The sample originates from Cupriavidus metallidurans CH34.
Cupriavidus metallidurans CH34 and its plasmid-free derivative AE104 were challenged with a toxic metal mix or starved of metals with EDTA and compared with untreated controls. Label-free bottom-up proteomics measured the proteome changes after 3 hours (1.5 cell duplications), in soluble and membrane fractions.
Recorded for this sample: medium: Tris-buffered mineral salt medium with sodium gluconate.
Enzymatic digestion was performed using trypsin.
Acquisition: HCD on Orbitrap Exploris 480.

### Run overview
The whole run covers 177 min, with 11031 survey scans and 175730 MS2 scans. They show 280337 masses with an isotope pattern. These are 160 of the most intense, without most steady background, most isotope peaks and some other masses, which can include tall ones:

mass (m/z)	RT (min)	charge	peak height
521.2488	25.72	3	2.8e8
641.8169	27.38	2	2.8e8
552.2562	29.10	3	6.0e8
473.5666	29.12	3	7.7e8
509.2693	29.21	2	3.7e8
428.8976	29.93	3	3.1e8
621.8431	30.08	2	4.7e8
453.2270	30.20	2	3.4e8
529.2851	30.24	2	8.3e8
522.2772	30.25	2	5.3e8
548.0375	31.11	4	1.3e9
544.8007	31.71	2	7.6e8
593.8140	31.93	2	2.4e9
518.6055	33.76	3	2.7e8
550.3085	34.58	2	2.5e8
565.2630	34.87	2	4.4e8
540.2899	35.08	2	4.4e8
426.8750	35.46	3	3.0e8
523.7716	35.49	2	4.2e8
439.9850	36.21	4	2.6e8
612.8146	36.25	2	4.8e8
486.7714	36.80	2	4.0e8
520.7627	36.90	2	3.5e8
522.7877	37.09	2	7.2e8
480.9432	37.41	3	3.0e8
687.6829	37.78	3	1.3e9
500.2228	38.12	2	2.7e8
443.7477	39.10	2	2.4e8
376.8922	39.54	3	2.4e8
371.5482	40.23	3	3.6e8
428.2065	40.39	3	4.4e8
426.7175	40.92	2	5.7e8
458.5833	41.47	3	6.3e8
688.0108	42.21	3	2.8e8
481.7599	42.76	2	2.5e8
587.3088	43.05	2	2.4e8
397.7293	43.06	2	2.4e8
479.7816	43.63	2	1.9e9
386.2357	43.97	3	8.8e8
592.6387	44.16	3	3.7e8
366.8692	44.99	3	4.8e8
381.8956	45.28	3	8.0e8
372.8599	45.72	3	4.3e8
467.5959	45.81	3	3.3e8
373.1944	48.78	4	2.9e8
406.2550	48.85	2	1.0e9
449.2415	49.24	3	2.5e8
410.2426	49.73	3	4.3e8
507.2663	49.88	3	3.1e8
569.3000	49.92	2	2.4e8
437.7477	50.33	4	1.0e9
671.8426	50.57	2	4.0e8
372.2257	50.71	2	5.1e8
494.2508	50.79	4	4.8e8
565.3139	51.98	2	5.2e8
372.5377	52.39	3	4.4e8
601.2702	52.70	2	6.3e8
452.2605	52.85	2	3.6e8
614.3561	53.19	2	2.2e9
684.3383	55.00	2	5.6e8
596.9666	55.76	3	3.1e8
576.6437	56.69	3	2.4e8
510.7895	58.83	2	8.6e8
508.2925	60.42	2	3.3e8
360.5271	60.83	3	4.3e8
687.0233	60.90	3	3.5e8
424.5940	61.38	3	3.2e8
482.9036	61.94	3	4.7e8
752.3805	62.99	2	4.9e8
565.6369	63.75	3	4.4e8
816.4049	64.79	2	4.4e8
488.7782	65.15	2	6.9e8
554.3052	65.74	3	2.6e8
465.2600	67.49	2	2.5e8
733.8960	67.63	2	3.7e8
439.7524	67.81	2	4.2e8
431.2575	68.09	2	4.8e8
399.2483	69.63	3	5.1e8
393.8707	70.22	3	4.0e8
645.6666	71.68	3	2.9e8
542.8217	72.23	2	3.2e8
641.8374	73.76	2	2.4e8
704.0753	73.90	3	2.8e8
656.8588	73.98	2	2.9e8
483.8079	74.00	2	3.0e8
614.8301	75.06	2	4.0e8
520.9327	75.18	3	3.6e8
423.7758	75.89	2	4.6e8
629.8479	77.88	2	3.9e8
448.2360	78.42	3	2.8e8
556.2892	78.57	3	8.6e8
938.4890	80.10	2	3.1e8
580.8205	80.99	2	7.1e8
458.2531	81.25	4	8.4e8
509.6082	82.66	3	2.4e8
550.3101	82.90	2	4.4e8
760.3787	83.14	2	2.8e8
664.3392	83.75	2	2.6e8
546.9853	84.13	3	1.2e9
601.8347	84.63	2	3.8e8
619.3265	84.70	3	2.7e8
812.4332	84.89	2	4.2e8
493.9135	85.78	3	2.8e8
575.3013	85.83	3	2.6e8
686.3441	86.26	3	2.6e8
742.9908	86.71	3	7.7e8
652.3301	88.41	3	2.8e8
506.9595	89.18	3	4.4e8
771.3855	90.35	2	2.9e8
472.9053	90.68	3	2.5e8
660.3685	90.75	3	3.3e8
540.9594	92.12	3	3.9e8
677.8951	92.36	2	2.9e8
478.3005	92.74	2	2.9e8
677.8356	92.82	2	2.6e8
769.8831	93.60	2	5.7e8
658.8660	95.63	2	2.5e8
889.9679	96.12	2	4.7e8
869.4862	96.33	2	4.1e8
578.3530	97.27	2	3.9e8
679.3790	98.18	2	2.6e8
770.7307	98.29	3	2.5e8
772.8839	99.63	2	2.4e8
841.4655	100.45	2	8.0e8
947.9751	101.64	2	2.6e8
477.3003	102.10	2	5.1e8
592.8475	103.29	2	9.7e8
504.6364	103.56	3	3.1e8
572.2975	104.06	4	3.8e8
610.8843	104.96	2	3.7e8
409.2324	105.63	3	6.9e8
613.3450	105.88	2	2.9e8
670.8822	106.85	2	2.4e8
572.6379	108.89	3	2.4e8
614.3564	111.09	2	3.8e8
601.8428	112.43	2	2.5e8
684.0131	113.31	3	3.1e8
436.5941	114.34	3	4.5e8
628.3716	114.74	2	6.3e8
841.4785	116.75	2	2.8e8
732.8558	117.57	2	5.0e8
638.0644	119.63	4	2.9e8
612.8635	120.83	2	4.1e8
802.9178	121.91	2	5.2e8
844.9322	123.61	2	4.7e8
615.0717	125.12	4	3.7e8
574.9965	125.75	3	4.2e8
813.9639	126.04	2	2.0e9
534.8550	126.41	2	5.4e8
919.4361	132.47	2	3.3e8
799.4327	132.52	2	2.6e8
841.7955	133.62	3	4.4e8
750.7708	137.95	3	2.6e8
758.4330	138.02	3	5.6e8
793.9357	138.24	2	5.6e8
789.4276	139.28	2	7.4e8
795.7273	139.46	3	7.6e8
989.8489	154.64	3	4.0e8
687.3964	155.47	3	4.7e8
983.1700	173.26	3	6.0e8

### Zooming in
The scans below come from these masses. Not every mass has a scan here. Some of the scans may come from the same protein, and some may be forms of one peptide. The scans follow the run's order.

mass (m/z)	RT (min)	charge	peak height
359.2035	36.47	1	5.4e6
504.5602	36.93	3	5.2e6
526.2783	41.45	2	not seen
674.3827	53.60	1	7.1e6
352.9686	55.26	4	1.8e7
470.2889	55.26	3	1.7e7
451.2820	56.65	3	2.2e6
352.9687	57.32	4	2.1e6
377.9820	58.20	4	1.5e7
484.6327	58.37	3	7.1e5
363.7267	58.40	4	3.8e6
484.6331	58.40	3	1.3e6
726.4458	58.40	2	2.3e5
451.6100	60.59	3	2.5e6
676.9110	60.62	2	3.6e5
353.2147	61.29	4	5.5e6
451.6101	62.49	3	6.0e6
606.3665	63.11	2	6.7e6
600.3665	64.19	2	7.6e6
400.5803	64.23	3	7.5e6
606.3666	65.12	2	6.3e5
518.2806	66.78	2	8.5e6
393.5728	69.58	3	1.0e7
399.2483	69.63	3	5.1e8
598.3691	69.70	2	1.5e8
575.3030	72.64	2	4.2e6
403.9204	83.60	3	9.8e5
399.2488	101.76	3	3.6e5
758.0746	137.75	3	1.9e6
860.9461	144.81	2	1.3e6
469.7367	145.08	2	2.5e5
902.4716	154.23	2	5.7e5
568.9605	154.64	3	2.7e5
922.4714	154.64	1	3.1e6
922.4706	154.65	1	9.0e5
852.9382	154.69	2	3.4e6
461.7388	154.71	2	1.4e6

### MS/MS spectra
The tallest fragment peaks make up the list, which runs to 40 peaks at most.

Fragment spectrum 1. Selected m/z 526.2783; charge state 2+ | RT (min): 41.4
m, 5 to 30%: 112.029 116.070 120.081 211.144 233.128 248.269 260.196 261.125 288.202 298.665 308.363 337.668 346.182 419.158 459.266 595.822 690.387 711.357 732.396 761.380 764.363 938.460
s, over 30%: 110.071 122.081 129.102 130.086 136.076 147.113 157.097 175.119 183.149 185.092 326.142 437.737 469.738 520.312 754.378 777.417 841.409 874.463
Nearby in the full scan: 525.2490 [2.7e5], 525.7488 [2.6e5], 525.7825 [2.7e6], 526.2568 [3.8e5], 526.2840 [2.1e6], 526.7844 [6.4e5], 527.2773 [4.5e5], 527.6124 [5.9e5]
Rank 1: LPSSM[Oxidation]PYIK - 99%
Protein: Extra-cytoplasmic Solute Receptor protein (bug, Q1LR19)
Peak assignments: y1-H2O (129.102), y1-NH3 (130.086), imm. Y (136.076), y1 (147.113), int PS-CO (157.097), a2 (183.149), int PS (185.092), b2 (211.144), int PY-CO (233.128), y2 (260.196), int PY (261.125), int PSSM[Oxidation] (419.158), y8-CH4SO++ (437.737), y8++ (469.738), y4 (520.312), y6 (754.378), y7-CH4SO (777.417), y7 (841.409), y8-CH4SO (874.463), y8 (938.460)

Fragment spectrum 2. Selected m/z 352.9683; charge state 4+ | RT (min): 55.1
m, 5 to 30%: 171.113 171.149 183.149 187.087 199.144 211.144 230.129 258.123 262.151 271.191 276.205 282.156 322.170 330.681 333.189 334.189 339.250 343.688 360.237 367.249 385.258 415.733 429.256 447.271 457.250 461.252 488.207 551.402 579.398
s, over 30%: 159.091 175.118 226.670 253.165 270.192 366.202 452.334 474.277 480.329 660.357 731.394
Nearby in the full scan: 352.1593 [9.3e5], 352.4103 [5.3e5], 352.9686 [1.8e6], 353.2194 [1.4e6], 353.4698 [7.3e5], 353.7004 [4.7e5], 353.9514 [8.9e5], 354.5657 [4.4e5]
Rank 1: LRPIVVAWNK[Carbamidomethyl]R - 75% or something unlisted - 25%
Protein: Extra-cytoplasmic Solute Receptor protein (bug, Q1LR19), if the peptide is right
Peak assignments: imm. W (159.091), int VA (171.113), int VV-CO (171.149), y1 (175.118), int PI-CO (183.149), int VV (199.144), int PI (211.144), int AW-CO (230.129), b2-NH3 (253.165), int AW (258.123), b2 (270.192), y4-NH3++ (322.170), y4++ (330.681), a3 (339.250), y2 (360.237), y5++ (366.202), y6++ (415.733), a4 (452.334), y3-NH3 (457.250), y3 (474.277), b4 (480.329), a5 (551.402), b5 (579.398), y4 (660.357), y5 (731.394)

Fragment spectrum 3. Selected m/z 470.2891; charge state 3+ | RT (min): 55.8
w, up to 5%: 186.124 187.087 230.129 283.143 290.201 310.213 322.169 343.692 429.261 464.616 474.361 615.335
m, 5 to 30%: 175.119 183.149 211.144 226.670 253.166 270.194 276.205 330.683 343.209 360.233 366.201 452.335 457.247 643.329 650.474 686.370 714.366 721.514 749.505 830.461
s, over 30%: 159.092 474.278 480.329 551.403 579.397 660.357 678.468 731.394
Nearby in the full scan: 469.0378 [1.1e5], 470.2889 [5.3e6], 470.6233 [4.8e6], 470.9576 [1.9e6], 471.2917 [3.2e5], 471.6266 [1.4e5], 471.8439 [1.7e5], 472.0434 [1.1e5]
Rank 1: LRPIVVAWNK[Carbamidomethyl]R - 75% or something unlisted - 25%
Protein: Extra-cytoplasmic Solute Receptor protein (bug, Q1LR19), if the peptide is right
Peak assignments: imm. W (159.092), y1 (175.119), int PI-CO (183.149), int PI (211.144), b2-NH3 (253.166), b2 (270.194), b5++ (290.201), int PIV (310.213), y4-NH3++ (322.169), y4++ (330.683), y2-NH3 (343.209), y2 (360.233), y5++ (366.201), a4 (452.335), y3-NH3 (457.247), precursor-NH3+++ (464.616), y3 (474.278), b4 (480.329), a5 (551.403), b5 (579.397), y4-NH3 (643.329), a6 (650.474), y4 (660.357), b6 (678.468), y5-NH3 (714.366), y5 (731.394), b7 (749.505), y6 (830.461)

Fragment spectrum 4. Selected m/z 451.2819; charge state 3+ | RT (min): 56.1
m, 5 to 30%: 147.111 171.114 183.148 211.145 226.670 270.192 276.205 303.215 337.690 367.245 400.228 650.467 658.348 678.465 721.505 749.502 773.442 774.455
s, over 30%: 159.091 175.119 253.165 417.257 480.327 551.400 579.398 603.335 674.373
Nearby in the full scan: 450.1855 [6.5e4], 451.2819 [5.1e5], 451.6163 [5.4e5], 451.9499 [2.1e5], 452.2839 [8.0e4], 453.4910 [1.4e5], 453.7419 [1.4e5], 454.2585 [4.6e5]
Rank 1: LRPIVVAWNKR - 99%
Protein: Extra-cytoplasmic Solute Receptor protein (bug, Q1LR19)
Peak assignments: imm. W (159.091), int VA (171.114), y1 (175.119), int PI-CO (183.148), int PI (211.145), b2-NH3 (253.165), b2 (270.192), y2 (303.215), y5++ (337.690), b3 (367.245), y3-NH3 (400.228), y3 (417.257), b4 (480.327), a5 (551.400), b5 (579.398), y4 (603.335), a6 (650.467), y5 (674.373), b6 (678.465), a7 (721.505), b7 (749.502), y6 (773.442)

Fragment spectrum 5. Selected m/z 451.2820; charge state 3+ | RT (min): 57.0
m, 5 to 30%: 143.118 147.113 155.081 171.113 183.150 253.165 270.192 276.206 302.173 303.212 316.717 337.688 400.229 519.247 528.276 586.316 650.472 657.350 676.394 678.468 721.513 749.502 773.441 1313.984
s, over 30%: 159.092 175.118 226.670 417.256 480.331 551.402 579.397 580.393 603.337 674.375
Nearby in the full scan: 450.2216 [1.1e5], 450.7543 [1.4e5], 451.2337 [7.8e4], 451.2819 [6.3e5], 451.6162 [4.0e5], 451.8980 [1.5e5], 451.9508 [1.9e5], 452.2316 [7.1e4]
The same precursor as scan 4. Shared peaks include scan 4's b7, y1, y2, y3, y4, y5, y5++ and y6.
Rank 1: LRPIVVAWNKR - 99%
Protein: Extra-cytoplasmic Solute Receptor protein (bug, Q1LR19)
Peak assignments: int VA-CO (143.118), imm. W (159.092), int VA (171.113), y1 (175.118), b2-NH3 (253.165), b2 (270.192), y4++ (302.173), y2 (303.212), y5++ (337.688), y3-NH3 (400.229), y3 (417.256), b4 (480.331), a5 (551.402), b5 (579.397), y4-NH3 (586.316), y4 (603.337), a6 (650.472), y5-NH3 (657.350), y5 (674.375), b6 (678.468), a7 (721.513), b7 (749.502), y6 (773.441)

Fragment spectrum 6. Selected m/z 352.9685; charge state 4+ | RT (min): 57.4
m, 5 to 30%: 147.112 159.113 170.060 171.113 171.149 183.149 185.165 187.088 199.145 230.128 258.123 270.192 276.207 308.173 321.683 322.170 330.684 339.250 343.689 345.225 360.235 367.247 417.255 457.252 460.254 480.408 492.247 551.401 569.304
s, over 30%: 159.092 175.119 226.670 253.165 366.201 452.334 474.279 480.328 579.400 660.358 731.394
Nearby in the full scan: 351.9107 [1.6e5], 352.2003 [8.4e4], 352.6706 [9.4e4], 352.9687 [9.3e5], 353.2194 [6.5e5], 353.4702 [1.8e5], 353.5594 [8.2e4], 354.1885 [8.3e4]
Against scan 5, the neutral mass is about 57.02 Da heavier. Recurring here: scan 5's b2, b4, b5 and y1. Shifted by that mass, divided by the ion's charge: scan 5's y2 to 360.235, y3 to 474.279, y4 to 660.358, y4++ to 330.684, y5 to 731.394.
Rank 1: LRPIVVAWNK[Carbamidomethyl]R - 75% or something unlisted - 25%
Protein: Extra-cytoplasmic Solute Receptor protein (bug, Q1LR19), if the peptide is right
Peak assignments: imm. W (159.092), int VA (171.113), int VV-CO (171.149), y1 (175.119), int VV (199.145), int AW-CO (230.128), b2-NH3 (253.165), int AW (258.123), b2 (270.192), y4-NH3++ (322.170), y4++ (330.684), a3 (339.250), y2 (360.235), y5++ (366.201), b3 (367.247), a4 (452.334), y3-NH3 (457.252), y3 (474.279), b4 (480.328), a5 (551.401), b5 (579.400), y4 (660.358), y5 (731.394)

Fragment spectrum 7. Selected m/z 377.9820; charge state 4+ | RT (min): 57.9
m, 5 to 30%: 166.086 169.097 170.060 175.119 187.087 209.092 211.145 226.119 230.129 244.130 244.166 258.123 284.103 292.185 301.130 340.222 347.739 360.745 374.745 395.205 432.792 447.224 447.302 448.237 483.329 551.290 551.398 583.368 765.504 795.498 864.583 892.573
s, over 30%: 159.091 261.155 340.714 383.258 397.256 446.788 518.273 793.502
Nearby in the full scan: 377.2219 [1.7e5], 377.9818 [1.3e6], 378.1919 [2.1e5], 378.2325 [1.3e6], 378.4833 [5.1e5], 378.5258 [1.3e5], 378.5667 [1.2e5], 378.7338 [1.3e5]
Rank 1: [Carbamidomethyl]-AGKLRPIVVAWNK - 35% or AGK[Carbamidomethyl]LRPIVVAWNK - 35% or something unlisted - 30%
Positional isomers that this scan does not fully resolve.
Protein: Extra-cytoplasmic Solute Receptor protein (bug, Q1LR19), if the peptide is right
Peak assignments (best match): imm. W (159.091), int PI (211.145), int AW-CO (230.129), y2-NH3 (244.130), int AW (258.123), y2 (261.155), b5++ (292.185), int WN (301.130), b6++ (340.714), b7++ (397.256), b8++ (446.788), y4 (518.273), b5 (583.368), a7 (765.504), b7 (793.502), a8 (864.583), b8 (892.573)

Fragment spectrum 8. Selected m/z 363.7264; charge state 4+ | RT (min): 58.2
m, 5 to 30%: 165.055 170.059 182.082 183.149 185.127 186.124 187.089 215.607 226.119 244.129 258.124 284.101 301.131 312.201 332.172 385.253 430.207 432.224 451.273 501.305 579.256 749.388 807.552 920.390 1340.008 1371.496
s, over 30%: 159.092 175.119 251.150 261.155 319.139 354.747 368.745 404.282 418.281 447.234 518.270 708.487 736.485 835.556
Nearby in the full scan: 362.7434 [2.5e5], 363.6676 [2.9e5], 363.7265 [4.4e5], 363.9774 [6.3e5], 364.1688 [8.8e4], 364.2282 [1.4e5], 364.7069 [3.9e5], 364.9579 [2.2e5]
Rank 1: AGKLRPIVVAWNK - 99%
Protein: Extra-cytoplasmic Solute Receptor protein (bug, Q1LR19)
Peak assignments: imm. W (159.092), int GK (186.124), y3-NH3++ (215.607), y2-NH3 (244.129), int AW (258.124), y2 (261.155), int WN (301.131), b6++ (312.201), b7++ (368.745), b8++ (418.281), y3-NH3 (430.207), y3 (447.234), y4 (518.270), a7 (708.487), b7 (736.485), a8 (807.552), b8 (835.556)

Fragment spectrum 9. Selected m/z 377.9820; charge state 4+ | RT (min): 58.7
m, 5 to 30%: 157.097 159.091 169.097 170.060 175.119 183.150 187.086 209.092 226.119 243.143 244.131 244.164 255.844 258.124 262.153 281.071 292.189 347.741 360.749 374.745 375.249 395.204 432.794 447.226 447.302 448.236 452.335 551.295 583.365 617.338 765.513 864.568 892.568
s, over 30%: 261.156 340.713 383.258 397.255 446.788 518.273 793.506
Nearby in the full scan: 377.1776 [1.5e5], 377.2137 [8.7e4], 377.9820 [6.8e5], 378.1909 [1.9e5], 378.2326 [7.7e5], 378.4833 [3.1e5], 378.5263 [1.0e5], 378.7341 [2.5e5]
Rank 1: AGK[Carbamidomethyl]LRPIVVAWNK - 40% or [Carbamidomethyl]-AGKLRPIVVAWNK - 35% or something unlisted - 25%
Positional isomers that this scan does not fully resolve.
Protein: Extra-cytoplasmic Solute Receptor protein (bug, Q1LR19), if the peptide is right
Peak assignments (best match): imm. W (159.091), y2-H2O (243.143), y2-NH3 (244.131), int AW (258.124), y2 (261.156), b5++ (292.189), b6++ (340.713), b7++ (397.255), b8++ (446.788), y3 (447.226), y4 (518.273), b5 (583.365), y5 (617.338), b7 (793.506), b8 (892.568)

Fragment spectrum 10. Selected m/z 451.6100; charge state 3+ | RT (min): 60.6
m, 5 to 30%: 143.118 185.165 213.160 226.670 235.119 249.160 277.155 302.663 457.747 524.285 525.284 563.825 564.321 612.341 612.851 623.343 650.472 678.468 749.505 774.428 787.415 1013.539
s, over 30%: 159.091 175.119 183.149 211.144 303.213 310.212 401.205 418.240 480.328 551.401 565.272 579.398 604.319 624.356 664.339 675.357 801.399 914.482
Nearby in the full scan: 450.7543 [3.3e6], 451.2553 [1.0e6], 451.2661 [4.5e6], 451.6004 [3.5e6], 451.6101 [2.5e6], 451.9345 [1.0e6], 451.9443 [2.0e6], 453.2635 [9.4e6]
Compared with scan 5, the neutral mass is about 0.98 Da heavier. The peaks in common include that scan's b4, b5, b6, b7, y1 and y2. Moved by the same mass, divided by the ion's charge: scan 5's y3 to 418.240, y4 to 604.319, y4++ to 302.663, y5 to 675.357, y6 to 774.428.
Rank 1: LRPIVVAWN[Deamidated]KR - 99%
Protein: Extra-cytoplasmic Solute Receptor protein (bug, Q1LR19)
Peak assignments: imm. W (159.091), y1 (175.119), int PI-CO (183.149), int IV-CO (185.165), int PI (211.144), int IV (213.160), y4++ (302.663), y2 (303.213), int PIV (310.212), y3 (418.240), b4 (480.328), a5 (551.401), b5 (579.398), y4 (604.319), a6 (650.472), y5 (675.357), b6 (678.468), b7 (749.505), y6 (774.428)

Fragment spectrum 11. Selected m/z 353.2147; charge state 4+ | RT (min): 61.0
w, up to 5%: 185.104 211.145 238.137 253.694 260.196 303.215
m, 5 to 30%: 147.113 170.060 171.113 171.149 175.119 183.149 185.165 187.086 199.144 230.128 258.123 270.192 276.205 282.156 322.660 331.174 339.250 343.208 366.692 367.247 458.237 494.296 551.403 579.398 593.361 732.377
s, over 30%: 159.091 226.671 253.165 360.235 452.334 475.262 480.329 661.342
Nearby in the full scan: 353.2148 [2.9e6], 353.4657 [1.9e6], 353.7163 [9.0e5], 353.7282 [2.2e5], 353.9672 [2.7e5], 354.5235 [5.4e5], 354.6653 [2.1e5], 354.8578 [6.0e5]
Against scan 5, this peptide measures about 58.01 Da heavier. Recurring here: that scan's b2, b4, b5 and y1. Shifted by that mass, divided by the ion's charge: scan 5's y3 to 475.262, y4 to 661.342, y4++ to 331.174, y5 to 732.377, y5++ to 366.692.
Rank 1: LRPIVVAWNK[Carboxymethyl]R - 65% or something unlisted - 35%
Protein: Extra-cytoplasmic Solute Receptor protein (bug, Q1LR19), if the peptide is right
Peak assignments: y3+++ (159.091), int VA (171.113), int VV-CO (171.149), y1 (175.119), int PI-CO (183.149), int VV (199.144), int PI (211.145), int AW-CO (230.128), y3++ (238.137), b2-NH3 (253.165), int AW (258.123), b2 (270.192), y4-NH3++ (322.660), y4++ (331.174), a3 (339.250), y2-H2O (343.208), y5++ (366.692), b3 (367.247), a4 (452.334), y3-NH3 (458.237), y3 (475.262), b4 (480.329), a5 (551.403), b5 (579.398), y4 (661.342), y5 (732.377)

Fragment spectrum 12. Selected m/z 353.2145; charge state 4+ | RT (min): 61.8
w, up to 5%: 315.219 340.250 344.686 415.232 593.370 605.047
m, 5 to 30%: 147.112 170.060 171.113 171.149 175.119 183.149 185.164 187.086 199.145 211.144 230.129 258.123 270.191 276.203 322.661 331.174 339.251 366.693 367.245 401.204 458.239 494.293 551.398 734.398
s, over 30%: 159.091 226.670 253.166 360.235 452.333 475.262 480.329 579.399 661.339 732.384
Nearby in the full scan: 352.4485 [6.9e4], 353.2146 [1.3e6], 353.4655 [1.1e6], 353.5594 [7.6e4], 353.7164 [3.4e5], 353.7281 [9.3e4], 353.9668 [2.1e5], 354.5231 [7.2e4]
Compared with scan 5, the neutral mass is about 58.00 Da heavier. The peaks in common include that scan's b2, b4, b5 and y1. Moved by the same mass, divided by the ion's charge: scan 5's y3 to 475.262, y4 to 661.339, y4++ to 331.174, y5 to 732.384, y5++ to 366.693.
Rank 1: LRPIVVAWNK[Carboxymethyl]R - 75% or something unlisted - 25%
Protein: Extra-cytoplasmic Solute Receptor protein (bug, Q1LR19), if the peptide is right
Peak assignments: y3+++ (159.091), int VA (171.113), int VV-CO (171.149), y1 (175.119), int PI-CO (183.149), int VV (199.145), int PI (211.144), int AW-CO (230.129), b2-NH3 (253.166), int AW (258.123), b2 (270.191), y4-NH3++ (322.661), y4++ (331.174), a3 (339.251), y5++ (366.693), b3 (367.245), a4 (452.333), y3-NH3 (458.239), y3 (475.262), b4 (480.329), b5 (579.399), y4 (661.339), y5 (732.384)

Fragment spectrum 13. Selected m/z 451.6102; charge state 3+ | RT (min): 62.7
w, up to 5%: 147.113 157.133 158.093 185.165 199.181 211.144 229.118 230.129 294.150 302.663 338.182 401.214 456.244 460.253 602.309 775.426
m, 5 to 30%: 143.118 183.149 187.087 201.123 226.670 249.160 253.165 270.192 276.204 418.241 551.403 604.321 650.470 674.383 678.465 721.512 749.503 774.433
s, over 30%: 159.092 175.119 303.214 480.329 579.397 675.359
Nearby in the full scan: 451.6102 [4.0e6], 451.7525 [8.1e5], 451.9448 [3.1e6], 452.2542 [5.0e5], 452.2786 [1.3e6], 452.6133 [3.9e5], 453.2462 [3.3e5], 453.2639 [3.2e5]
Same precursor as scan 10, but 2 min later. The peaks in common include scan 10's b6, b7, y1, y2, y3, y4, y4++ and y5.
Rank 1: LRPIVVAWN[Deamidated]KR - 99%
Protein: Extra-cytoplasmic Solute Receptor protein (bug, Q1LR19)
Peak assignments: y1-NH3 (158.093), imm. W (159.092), y1 (175.119), int PI-CO (183.149), int PI (211.144), b2-NH3 (253.165), b2 (270.192), y4-NH3++ (294.150), y4++ (302.663), y2 (303.214), y5++ (338.182), y3-NH3 (401.214), y3 (418.241), b4 (480.329), a5 (551.403), b5 (579.397), y4 (604.321), a6 (650.470), y5 (675.359), b6 (678.465), a7 (721.512), b7 (749.503)

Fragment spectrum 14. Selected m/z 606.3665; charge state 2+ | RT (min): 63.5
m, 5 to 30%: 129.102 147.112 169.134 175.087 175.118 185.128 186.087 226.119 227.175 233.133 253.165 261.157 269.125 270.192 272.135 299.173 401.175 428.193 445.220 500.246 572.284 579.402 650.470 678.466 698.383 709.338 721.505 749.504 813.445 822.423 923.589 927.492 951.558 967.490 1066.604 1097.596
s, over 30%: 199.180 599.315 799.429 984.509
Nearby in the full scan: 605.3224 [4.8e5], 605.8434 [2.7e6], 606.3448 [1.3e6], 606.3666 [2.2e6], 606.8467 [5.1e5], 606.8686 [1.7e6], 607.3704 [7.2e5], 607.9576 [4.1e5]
Rank 1: LRPIVVAW[Oxidation]NK - 40% or something unlisted - 60%
Protein: Extra-cytoplasmic Solute Receptor protein (bug, Q1LR19), if the peptide is right
Peak assignments: y1-H2O (129.102), y1 (147.112), b2-NH3 (253.165), y2 (261.157), b2 (270.192), y3-H2O (445.220), b5 (579.402), a6 (650.470), b6 (678.466), a7 (721.505), b7 (749.504)

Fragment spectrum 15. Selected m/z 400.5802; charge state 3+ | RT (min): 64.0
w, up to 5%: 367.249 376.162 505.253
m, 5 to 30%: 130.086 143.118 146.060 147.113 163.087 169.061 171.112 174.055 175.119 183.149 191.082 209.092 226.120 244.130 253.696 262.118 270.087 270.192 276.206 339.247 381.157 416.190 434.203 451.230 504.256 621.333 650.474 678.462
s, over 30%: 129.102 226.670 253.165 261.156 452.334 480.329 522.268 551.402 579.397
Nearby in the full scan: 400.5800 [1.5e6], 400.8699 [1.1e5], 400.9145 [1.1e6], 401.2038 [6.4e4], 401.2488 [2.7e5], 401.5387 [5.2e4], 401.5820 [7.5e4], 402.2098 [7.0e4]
Against scan 4, the neutral mass is about 152.11 Da lighter. Recurring here: that scan's b2, b3, b4, b5 and b6. Moved by the same mass: scan 4's y4 to 451.230 (y3 here), y5 to 522.268 (y4 here), y6 to 621.333 (y5 here).
Rank 1: LRPIVVAW[Trp->Kynurenin]NK - 90%
Protein: Extra-cytoplasmic Solute Receptor protein (bug, Q1LR19)
Peak assignments: y1-H2O (129.102), y1-NH3 (130.086), int VA-CO (143.118), y1 (147.113), int VA (171.112), b3-H2O++ (175.119), y3++ (226.120), y2-NH3 (244.130), b2-NH3 (253.165), y2 (261.156), int AW[Trp->Kynurenin] (262.118), b2 (270.192), a3 (339.247), b3 (367.249), int AW[Trp->Kynurenin]N (376.162), y3-NH3 (434.203), y3 (451.230), a4 (452.334), b4 (480.329), y4-H2O (504.256), y4 (522.268), a5 (551.402), b5 (579.397), y5 (621.333), a6 (650.474), b6 (678.462)

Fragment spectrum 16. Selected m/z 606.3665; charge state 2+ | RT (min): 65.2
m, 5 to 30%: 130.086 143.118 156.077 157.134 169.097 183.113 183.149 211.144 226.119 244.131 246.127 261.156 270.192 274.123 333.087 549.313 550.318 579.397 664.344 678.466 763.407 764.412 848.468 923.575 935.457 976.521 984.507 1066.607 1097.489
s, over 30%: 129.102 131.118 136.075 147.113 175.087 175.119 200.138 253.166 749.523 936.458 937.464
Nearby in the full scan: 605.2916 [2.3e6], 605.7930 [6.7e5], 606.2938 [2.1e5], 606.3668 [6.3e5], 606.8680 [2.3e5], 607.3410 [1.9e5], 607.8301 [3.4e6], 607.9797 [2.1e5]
Compared with scan 15, this peptide measures about 12.00 Da heavier. Recurring here: scan 15's b2, b5, b6, y1 and y2.
Rank 1: LRPIVVAW[Oxidation]NK - 75% or something unlisted - 25%
Protein: Extra-cytoplasmic Solute Receptor protein (bug, Q1LR19), if the peptide is right
Peak assignments: y1-H2O (129.102), y1-NH3 (130.086), y1 (147.113), y2-NH3 (244.131), b2-NH3 (253.166), y2 (261.156), b2 (270.192), b5 (579.397), b6 (678.466)

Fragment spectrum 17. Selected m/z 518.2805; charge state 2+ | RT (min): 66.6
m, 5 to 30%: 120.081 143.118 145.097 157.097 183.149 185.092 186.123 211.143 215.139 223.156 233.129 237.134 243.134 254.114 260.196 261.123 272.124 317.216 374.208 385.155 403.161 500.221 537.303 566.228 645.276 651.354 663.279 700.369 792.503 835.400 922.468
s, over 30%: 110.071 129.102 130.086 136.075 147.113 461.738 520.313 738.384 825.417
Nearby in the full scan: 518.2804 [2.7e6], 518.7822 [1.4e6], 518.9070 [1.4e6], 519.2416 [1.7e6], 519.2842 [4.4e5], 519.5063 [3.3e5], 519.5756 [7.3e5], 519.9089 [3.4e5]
Relative to scan 1, this peptide measures about 16.00 Da lighter. Shared peaks include that scan's b2, y1, y2 and y4. Moved by the same mass, divided by the ion's charge: that scan's y6 to 738.384, y7 to 825.417, y8 to 922.468, y8++ to 461.738.
Rank 1: LPSSMPYIK - 99%
Protein: Extra-cytoplasmic Solute Receptor protein (bug, Q1LR19)
Peak assignments: y1-H2O (129.102), y1-NH3 (130.086), imm. Y (136.075), y1 (147.113), int PS-CO (157.097), a2 (183.149), int PS (185.092), b2 (211.143), int PY-CO (233.129), int PSS-H2O (254.114), y2 (260.196), int PY (261.123), int PSS (272.124), int PYI (374.208), int PSSM (403.161), y8++ (461.738), y4 (520.313), y5 (651.354), int PSSMPY (663.279), y6 (738.384), y7 (825.417), y8 (922.468)

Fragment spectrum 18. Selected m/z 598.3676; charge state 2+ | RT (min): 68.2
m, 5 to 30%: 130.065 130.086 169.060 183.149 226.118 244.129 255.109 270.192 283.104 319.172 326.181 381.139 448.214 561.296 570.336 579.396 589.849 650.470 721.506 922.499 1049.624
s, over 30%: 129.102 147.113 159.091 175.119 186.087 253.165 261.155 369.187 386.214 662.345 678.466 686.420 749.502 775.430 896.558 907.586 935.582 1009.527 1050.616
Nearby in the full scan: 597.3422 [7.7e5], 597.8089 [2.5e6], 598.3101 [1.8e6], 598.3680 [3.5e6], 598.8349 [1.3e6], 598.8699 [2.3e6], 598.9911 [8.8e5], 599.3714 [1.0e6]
Against scan 15, the neutral mass is about 4.00 Da lighter. Shared peaks include that scan's b2, b5, b6, y1 and y2.
Rank 1: LRPIVVAWNK - 99%
Protein: Extra-cytoplasmic Solute Receptor protein (bug, Q1LR19)
Peak assignments: y1-H2O (129.102), y1-NH3 (130.086), y1 (147.113), imm. W (159.091), y2-NH3 (244.129), b2-NH3 (253.165), y2 (261.155), b2 (270.192), b5 (579.396), a6 (650.470), b6 (678.466), a7 (721.506), b7 (749.502), a8 (907.586), b8 (935.582), b9 (1049.624)

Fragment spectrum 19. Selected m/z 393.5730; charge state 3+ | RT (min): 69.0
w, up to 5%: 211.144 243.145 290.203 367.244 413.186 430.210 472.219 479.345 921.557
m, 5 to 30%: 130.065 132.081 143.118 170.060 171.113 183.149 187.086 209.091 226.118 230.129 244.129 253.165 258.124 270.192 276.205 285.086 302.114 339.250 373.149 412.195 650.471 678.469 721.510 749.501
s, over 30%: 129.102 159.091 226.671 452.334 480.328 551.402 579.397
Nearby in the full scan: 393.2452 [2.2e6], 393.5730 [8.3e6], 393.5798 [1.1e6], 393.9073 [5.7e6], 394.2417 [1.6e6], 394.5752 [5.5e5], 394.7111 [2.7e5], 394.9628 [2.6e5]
Relative to scan 18, this peptide measures about 17.02 Da lighter. Recurring here: scan 18's b2, b5, b6 and b7. Moved by the same mass: that scan's y2 to 244.129.
Rank 1: LRPIVVAWN[Ammonia-loss]K - 75% or something unlisted - 25%
Protein: Extra-cytoplasmic Solute Receptor protein (bug, Q1LR19), if the peptide is right
Peak assignments: y1-H2O (129.102), imm. W (159.091), y2-H2O (226.118), y2 (244.129), b2-NH3 (253.165), b2 (270.192), b5++ (290.203), a3 (339.250), b3 (367.244), y3-H2O (412.195), y3-NH3 (413.186), y3 (430.210), a4 (452.334), b4 (480.328), a5 (551.402), b5 (579.397), a6 (650.471), b6 (678.469), a7 (721.510), b7 (749.501)

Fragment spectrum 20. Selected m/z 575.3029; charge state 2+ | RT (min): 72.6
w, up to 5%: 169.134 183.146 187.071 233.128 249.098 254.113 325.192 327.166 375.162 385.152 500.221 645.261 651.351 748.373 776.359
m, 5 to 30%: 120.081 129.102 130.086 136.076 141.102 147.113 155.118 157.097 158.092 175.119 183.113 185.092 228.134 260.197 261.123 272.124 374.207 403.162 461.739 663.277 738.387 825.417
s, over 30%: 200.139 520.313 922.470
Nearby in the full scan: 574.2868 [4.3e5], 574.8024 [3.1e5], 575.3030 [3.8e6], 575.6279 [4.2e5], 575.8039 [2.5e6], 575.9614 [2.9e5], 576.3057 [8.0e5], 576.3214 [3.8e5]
Relative to scan 17, the neutral mass is about 114.04 Da heavier. Shared peaks include that scan's y1, y2, y4, y5, y6, y7, y8 and y8++.
Rank 1: NLPSSMPYIK - 99%
Protein: Extra-cytoplasmic Solute Receptor protein (bug, Q1LR19)
Peak assignments: y1-H2O (129.102), y1-NH3 (130.086), imm. Y (136.076), y1 (147.113), int PS-CO (157.097), int PS (185.092), a2 (200.139), b2 (228.134), int PY-CO (233.128), int PSS-H2O (254.113), y2 (260.197), int PY (261.123), int PSS (272.124), int PYI (374.207), int PSSM (403.162), y8++ (461.739), int PSSMP (500.221), y4 (520.313), y5 (651.351), int PSSMPY (663.277), y6 (738.387), y7 (825.417), y8 (922.470)

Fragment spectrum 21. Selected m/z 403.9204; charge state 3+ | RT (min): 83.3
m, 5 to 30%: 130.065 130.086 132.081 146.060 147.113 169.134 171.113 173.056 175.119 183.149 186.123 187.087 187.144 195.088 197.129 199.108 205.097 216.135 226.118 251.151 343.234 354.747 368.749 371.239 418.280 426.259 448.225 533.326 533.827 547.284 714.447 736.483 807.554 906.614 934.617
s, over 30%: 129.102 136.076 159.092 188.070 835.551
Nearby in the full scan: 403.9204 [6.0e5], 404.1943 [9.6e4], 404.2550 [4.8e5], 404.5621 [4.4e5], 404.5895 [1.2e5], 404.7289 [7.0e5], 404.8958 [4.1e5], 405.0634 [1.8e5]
Compared with scan 8, the neutral mass is about 242.14 Da lighter. Recurring here: scan 8's b7, b7++, b8 and b8++. Moved by the same mass: scan 8's y3 to 205.097 (y1 here).
Rank 1: AGKLRPIVVAW - 80% or something unlisted - 20%
Protein: Extra-cytoplasmic Solute Receptor protein (bug, Q1LR19), if the peptide is right
Peak assignments: imm. W (159.092), y1-H2O (187.087), y1 (205.097), b7++ (368.749), b8++ (418.280), b7 (736.483), a8 (807.554), b8 (835.551), b9 (934.617)

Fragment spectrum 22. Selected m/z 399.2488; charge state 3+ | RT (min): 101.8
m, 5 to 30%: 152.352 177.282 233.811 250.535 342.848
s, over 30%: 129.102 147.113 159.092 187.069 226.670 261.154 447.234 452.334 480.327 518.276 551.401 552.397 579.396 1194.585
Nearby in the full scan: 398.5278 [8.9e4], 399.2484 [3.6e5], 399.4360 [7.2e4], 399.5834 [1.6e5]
The same neutral mass as scan 18, in a different charge state, but 34 min later. Recurring here: scan 18's b5, y1 and y2.
Rank 1: LRPIVVAWNK - 99%
Protein: Extra-cytoplasmic Solute Receptor protein (bug, Q1LR19)
Peak assignments: y1-H2O (129.102), y1 (147.113), imm. W (159.092), y2 (261.154), y3 (447.234), a4 (452.334), b4 (480.327), y4 (518.276), a5 (551.401), b5 (579.396)

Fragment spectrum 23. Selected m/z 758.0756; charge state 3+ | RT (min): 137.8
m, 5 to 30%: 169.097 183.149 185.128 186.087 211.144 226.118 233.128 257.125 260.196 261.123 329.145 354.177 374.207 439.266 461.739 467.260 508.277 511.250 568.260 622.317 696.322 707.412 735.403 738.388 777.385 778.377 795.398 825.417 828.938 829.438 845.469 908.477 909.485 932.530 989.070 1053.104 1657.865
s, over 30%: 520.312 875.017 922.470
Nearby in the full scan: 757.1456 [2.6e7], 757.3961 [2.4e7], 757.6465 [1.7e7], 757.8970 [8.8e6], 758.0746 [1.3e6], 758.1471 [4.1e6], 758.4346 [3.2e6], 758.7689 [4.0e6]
Against scan 20, this peptide measures about 1122.61 Da heavier. Shared peaks include scan 20's y2, y4, y6, y7, y8 and y8++.
Rank 1: VLAGQVPIMVDNLPSSMPYIK - 90%
Protein: Extra-cytoplasmic Solute Receptor protein (bug, Q1LR19)
Peak assignments: int AGQ (257.125), y2 (260.196), int VDN (329.145), int PYI (374.207), y8++ (461.739), y4 (520.312), y6 (738.388), y7 (825.417), y8 (922.470)

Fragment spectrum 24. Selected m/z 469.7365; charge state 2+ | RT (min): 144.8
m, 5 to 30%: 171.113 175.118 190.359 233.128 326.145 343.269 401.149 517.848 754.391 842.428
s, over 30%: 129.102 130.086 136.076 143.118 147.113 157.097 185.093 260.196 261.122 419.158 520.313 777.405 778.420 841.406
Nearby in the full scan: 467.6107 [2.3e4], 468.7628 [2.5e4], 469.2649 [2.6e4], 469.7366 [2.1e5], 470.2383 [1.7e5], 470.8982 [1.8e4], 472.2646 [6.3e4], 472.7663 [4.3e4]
Compared with scan 1, this peptide measures about 113.08 Da lighter. Recurring here: that scan's y1, y2, y4, y6 and y7.
Rank 1: PSSM[Oxidation]PYIK - 99%
Protein: Extra-cytoplasmic Solute Receptor protein (bug, Q1LR19)
Peak assignments: y1-H2O (129.102), y1-NH3 (130.086), imm. Y (136.076), y1 (147.113), a2 (157.097), b2 (185.093), int PY-CO (233.128), y2 (260.196), int PY (261.122), b4-H2O (401.149), b4 (419.158), y4 (520.313), y6 (754.391), y7 (841.406)

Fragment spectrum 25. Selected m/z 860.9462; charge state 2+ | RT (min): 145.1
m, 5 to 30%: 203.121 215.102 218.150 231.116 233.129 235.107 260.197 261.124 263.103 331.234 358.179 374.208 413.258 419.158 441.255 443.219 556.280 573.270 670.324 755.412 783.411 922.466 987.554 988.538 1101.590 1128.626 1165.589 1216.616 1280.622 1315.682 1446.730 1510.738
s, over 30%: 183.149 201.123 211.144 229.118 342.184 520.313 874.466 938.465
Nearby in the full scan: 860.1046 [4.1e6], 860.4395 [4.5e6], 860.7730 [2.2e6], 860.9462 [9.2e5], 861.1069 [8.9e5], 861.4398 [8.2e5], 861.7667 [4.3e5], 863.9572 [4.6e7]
Compared with scan 1, this peptide measures about 669.34 Da heavier. Shared peaks include scan 1's y2, y4 and y8. Moved by the same mass: that scan's y7 to 1510.738 (y13 here).
Rank 1: PIMVDNLPSSM[Oxidation]PYIK - 90%
Protein: Extra-cytoplasmic Solute Receptor protein (bug, Q1LR19)
Peak assignments: a2 (183.149), int MV-CO (203.121), b2 (211.144), int VD (215.102), int MV (231.116), int PY-CO (233.129), y2 (260.197), int PY (261.124), b3 (342.184), int PYI (374.208), a4 (413.258), int PSSM[Oxidation] (419.158), b4 (441.255), y4 (520.313), b5 (556.280), b6 (670.324), a7 (755.412), b7 (783.411), y8-CH4SO (874.466), y8 (938.465), y9-CH4SO (987.554), y10-CH4SO (1101.590), y10 (1165.589), y11-CH4SO (1216.616), y11 (1280.622), y12-CH4SO (1315.682), y13-CH4SO (1446.730), y13 (1510.738)

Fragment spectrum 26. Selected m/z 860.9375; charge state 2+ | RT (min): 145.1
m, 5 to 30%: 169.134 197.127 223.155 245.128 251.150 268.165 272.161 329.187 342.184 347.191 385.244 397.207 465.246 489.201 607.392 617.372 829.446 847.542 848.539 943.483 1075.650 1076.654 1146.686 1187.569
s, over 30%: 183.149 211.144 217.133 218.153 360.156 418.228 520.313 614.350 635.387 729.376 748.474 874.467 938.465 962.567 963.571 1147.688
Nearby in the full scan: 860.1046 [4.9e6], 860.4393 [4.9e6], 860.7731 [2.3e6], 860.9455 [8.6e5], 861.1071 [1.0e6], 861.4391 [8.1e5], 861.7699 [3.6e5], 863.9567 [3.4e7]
Rank 1: PIMVDNLPSSM[Oxidation]PYIK - 45% or something unlisted - 55%
Protein: Extra-cytoplasmic Solute Receptor protein (bug, Q1LR19), if the peptide is right
Peak assignments: a2 (183.149), b2 (211.144), b3 (342.184), y4 (520.313), y8-CH4SO (874.467), y8 (938.465)

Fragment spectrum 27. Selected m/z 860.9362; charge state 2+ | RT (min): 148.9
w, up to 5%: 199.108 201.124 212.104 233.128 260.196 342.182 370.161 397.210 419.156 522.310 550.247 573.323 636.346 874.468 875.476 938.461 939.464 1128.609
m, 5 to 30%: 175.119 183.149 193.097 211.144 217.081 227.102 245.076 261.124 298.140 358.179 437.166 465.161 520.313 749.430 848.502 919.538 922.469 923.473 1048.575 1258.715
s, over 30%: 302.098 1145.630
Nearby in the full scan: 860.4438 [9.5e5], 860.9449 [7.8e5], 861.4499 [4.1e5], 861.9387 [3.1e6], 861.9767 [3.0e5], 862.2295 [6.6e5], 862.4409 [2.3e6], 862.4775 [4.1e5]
Rank 1: PIM[Oxidation]VDNLPSSMPYIK - 50% or something unlisted - 50%
Protein: Extra-cytoplasmic Solute Receptor protein (bug, Q1LR19), if the peptide is right
Peak assignments: a2 (183.149), b2 (211.144), y2 (260.196), b3 (358.179), y4 (520.313), y8 (922.469), y8 iso1 (923.473)

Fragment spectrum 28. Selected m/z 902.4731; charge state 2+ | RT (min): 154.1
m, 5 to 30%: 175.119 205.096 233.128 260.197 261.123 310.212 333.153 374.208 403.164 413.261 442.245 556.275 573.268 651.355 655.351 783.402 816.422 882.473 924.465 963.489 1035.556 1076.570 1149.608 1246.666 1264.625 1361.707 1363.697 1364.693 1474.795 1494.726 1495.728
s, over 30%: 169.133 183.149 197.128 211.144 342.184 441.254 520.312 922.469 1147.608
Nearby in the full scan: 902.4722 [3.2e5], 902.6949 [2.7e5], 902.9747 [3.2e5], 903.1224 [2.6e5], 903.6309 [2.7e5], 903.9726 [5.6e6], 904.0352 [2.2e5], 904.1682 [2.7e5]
Against scan 23, this peptide measures about 468.27 Da lighter. Recurring here: scan 23's y2, y4 and y8.
Rank 1: VPIMVDNLPSSMPYIK - 99%
Protein: Extra-cytoplasmic Solute Receptor protein (bug, Q1LR19)
Peak assignments: a2 (169.133), int PI-CO (183.149), b2 (197.128), int PI (211.144), int PY-CO (233.128), y2 (260.197), int PY (261.123), b3 (310.212), int PIM (342.184), int PYI (374.208), int PSSM (403.164), a4 (413.261), b4 (441.254), y4 (520.312), y5 (651.355), b6 (655.351), b8 (882.473), y8 (922.469), y9 (1035.556), y10 (1149.608), y11 (1264.625), y12 (1363.697), y12 iso1 (1364.693), y13 (1494.726), y13 iso1 (1495.728)

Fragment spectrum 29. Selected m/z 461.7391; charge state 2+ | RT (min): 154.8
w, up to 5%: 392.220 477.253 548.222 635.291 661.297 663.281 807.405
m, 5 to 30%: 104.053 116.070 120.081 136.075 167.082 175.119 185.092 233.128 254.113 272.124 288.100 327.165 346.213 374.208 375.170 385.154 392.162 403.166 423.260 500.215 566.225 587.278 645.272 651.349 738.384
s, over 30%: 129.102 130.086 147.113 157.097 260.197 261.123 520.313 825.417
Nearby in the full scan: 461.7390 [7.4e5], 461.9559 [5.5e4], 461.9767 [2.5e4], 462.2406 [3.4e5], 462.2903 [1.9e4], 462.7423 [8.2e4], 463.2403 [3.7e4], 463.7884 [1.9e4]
Compared with scan 24, this peptide measures about 15.99 Da lighter. Recurring here: scan 24's b2, y1, y2 and y4. Shifted by that mass: scan 24's b4 to 403.166, y6 to 738.384, y7 to 825.417.
Rank 1: PSSMPYIK - 99%
Protein: Extra-cytoplasmic Solute Receptor protein (bug, Q1LR19)
Peak assignments: imm. M (104.053), y1-H2O (129.102), y1-NH3 (130.086), imm. Y (136.075), y1 (147.113), a2 (157.097), b2-H2O (167.082), b2 (185.092), int PY-CO (233.128), b3-H2O (254.113), y2 (260.197), int PY (261.123), b3 (272.124), int PYI (374.208), a4 (375.170), b4-H2O (385.154), int MPY (392.162), b4 (403.166), y3 (423.260), b5 (500.215), y4 (520.313), b6-H2O (645.272), y5 (651.349), b6 (663.281), y6 (738.384), y7-H2O (807.405), y7 (825.417)

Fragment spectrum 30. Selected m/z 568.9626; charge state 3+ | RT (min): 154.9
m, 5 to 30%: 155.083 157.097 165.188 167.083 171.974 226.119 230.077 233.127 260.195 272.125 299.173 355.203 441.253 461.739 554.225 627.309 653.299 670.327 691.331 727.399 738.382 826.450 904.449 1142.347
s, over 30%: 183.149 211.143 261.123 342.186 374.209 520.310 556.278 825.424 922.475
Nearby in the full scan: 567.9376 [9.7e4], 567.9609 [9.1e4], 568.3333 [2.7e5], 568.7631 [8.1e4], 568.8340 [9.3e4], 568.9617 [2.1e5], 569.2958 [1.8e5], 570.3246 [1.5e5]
Compared with scan 25, the neutral mass is about 16.01 Da lighter. Recurring here: scan 25's b2, b3, b4, b5, b6, y2 and y4.
Rank 1: PIMVDNLPSSMPYIK - 99%
Protein: Extra-cytoplasmic Solute Receptor protein (bug, Q1LR19)
Peak assignments: a2 (183.149), b2 (211.143), int DN (230.077), int PY-CO (233.127), y2 (260.195), int PY (261.123), int PSS (272.125), b3 (342.186), int PYI (374.209), b4 (441.253), y8++ (461.739), y4 (520.310), b5 (556.278), b6-NH3 (653.299), b6 (670.327), y6 (738.382), y7 (825.424), y8-H2O (904.449), y8 (922.475)

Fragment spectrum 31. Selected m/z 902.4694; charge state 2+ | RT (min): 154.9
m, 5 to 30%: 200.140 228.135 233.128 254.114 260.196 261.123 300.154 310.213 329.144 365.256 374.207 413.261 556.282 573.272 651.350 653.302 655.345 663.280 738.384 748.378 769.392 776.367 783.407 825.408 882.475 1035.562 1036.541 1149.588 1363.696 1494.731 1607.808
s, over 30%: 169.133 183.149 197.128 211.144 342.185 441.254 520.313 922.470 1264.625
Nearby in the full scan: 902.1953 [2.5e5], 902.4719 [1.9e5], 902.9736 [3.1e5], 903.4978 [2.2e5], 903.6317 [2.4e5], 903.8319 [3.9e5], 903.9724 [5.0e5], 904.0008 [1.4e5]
The same precursor as scan 28. Shared peaks include that scan's y4, y5, y8, y9, y10, y11, y12 and y13.
Rank 1: VPIMVDNLPSSMPYIK - 99%
Protein: Extra-cytoplasmic Solute Receptor protein (bug, Q1LR19)
Peak assignments: a2 (169.133), int PI-CO (183.149), b2 (197.128), int NL-CO (200.140), int PI (211.144), int NL (228.135), int PY-CO (233.128), y2 (260.196), int PY (261.123), b3 (310.213), int VDN (329.144), int PIM (342.185), int PYI (374.207), a4 (413.261), b4 (441.254), y4 (520.313), int PIMVD (556.282), y5 (651.350), b6 (655.345), int PSSMPY (663.280), y6 (738.384), b7 (769.392), y7 (825.408), b8 (882.475), y8 (922.470), y9 (1035.562), y10 (1149.588), y11 (1264.625), y12 (1363.696), y13 (1494.731), y14 (1607.808)

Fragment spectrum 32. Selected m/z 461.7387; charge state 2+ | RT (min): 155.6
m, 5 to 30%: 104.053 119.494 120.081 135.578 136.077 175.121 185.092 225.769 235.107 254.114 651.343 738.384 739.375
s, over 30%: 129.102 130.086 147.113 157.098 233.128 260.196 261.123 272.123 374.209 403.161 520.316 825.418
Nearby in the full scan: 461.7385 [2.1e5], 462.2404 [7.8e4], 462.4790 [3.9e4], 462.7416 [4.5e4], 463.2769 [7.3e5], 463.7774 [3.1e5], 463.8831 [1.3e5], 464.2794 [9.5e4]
Same precursor as scan 29. Shared peaks include scan 29's b3, b4, y1, y2, y4, y5, y6 and y7.
Rank 1: PSSMPYIK - 99%
Protein: Extra-cytoplasmic Solute Receptor protein (bug, Q1LR19)
Peak assignments: imm. M (104.053), y1-H2O (129.102), y1-NH3 (130.086), imm. Y (136.077), y1 (147.113), a2 (157.098), b2 (185.092), int PY-CO (233.128), b3-H2O (254.114), y2 (260.196), int PY (261.123), b3 (272.123), int PYI (374.209), b4 (403.161), y4 (520.316), y5 (651.343), y6 (738.384), y7 (825.418)

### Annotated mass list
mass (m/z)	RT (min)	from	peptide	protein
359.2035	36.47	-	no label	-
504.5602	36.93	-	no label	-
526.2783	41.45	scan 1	LPSSM[Oxidation]PYIK	bug
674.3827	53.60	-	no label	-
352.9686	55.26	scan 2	LRPIVVAWNK[Carbamidomethyl]R (uncertain)	bug, if the peptide is right
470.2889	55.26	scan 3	LRPIVVAWNK[Carbamidomethyl]R (uncertain)	bug, if the peptide is right
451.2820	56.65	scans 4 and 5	LRPIVVAWNKR	bug
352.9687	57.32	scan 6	LRPIVVAWNK[Carbamidomethyl]R (uncertain)	bug, if the peptide is right
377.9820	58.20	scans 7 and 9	AGK[Carbamidomethyl]LRPIVVAWNK (only a guess)	bug, if the peptide is right
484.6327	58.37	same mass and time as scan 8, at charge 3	AGKLRPIVVAWNK	bug
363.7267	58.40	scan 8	AGKLRPIVVAWNK	bug
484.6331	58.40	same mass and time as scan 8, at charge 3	AGKLRPIVVAWNK	bug
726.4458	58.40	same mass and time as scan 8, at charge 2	AGKLRPIVVAWNK	bug
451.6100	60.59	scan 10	LRPIVVAWN[Deamidated]KR	bug
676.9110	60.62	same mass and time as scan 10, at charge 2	LRPIVVAWN[Deamidated]KR	bug
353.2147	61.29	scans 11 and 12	LRPIVVAWNK[Carboxymethyl]R (uncertain)	bug, if the peptide is right
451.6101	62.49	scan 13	LRPIVVAWN[Deamidated]KR	bug
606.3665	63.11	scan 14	LRPIVVAW[Oxidation]NK (only a guess)	bug, if the peptide is right
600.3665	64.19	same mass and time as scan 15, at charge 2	LRPIVVAW[Trp->Kynurenin]NK	bug
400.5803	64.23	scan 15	LRPIVVAW[Trp->Kynurenin]NK	bug
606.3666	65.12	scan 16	LRPIVVAW[Oxidation]NK (uncertain)	bug, if the peptide is right
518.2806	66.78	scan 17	LPSSMPYIK	bug
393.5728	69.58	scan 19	LRPIVVAWN[Ammonia-loss]K (uncertain)	bug, if the peptide is right
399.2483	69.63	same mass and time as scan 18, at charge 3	LRPIVVAWNK	bug
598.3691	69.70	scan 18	LRPIVVAWNK	bug
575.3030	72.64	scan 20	NLPSSMPYIK	bug
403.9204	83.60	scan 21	AGKLRPIVVAW (uncertain)	bug, if the peptide is right
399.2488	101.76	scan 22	LRPIVVAWNK	bug
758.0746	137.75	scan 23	VLAGQVPIMVDNLPSSMPYIK	bug
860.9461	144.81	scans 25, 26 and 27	PIMVDNLPSSM[Oxidation]PYIK	bug
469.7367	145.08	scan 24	PSSM[Oxidation]PYIK	bug
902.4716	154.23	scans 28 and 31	VPIMVDNLPSSMPYIK	bug
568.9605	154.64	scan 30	PIMVDNLPSSMPYIK	bug
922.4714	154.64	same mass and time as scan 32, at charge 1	PSSMPYIK	bug
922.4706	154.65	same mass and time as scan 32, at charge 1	PSSMPYIK	bug
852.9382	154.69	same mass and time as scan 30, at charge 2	PIMVDNLPSSMPYIK	bug
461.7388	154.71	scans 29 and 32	PSSMPYIK	bug

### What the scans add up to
- Scans 1, 4, 5, 8, 10, 13, 15, 17, 18, 20, 22, 23, 24, 25, 28, 29, 30, 31 and 32: 9 peptides of Extra-cytoplasmic Solute Receptor protein (bug, Q1LR19). These scans cover residues 196-230 of its 326 residues. Scans 2, 3, 6, 7, 9, 11, 12, 14, 16, 19, 21, 26 and 27 may belong here too.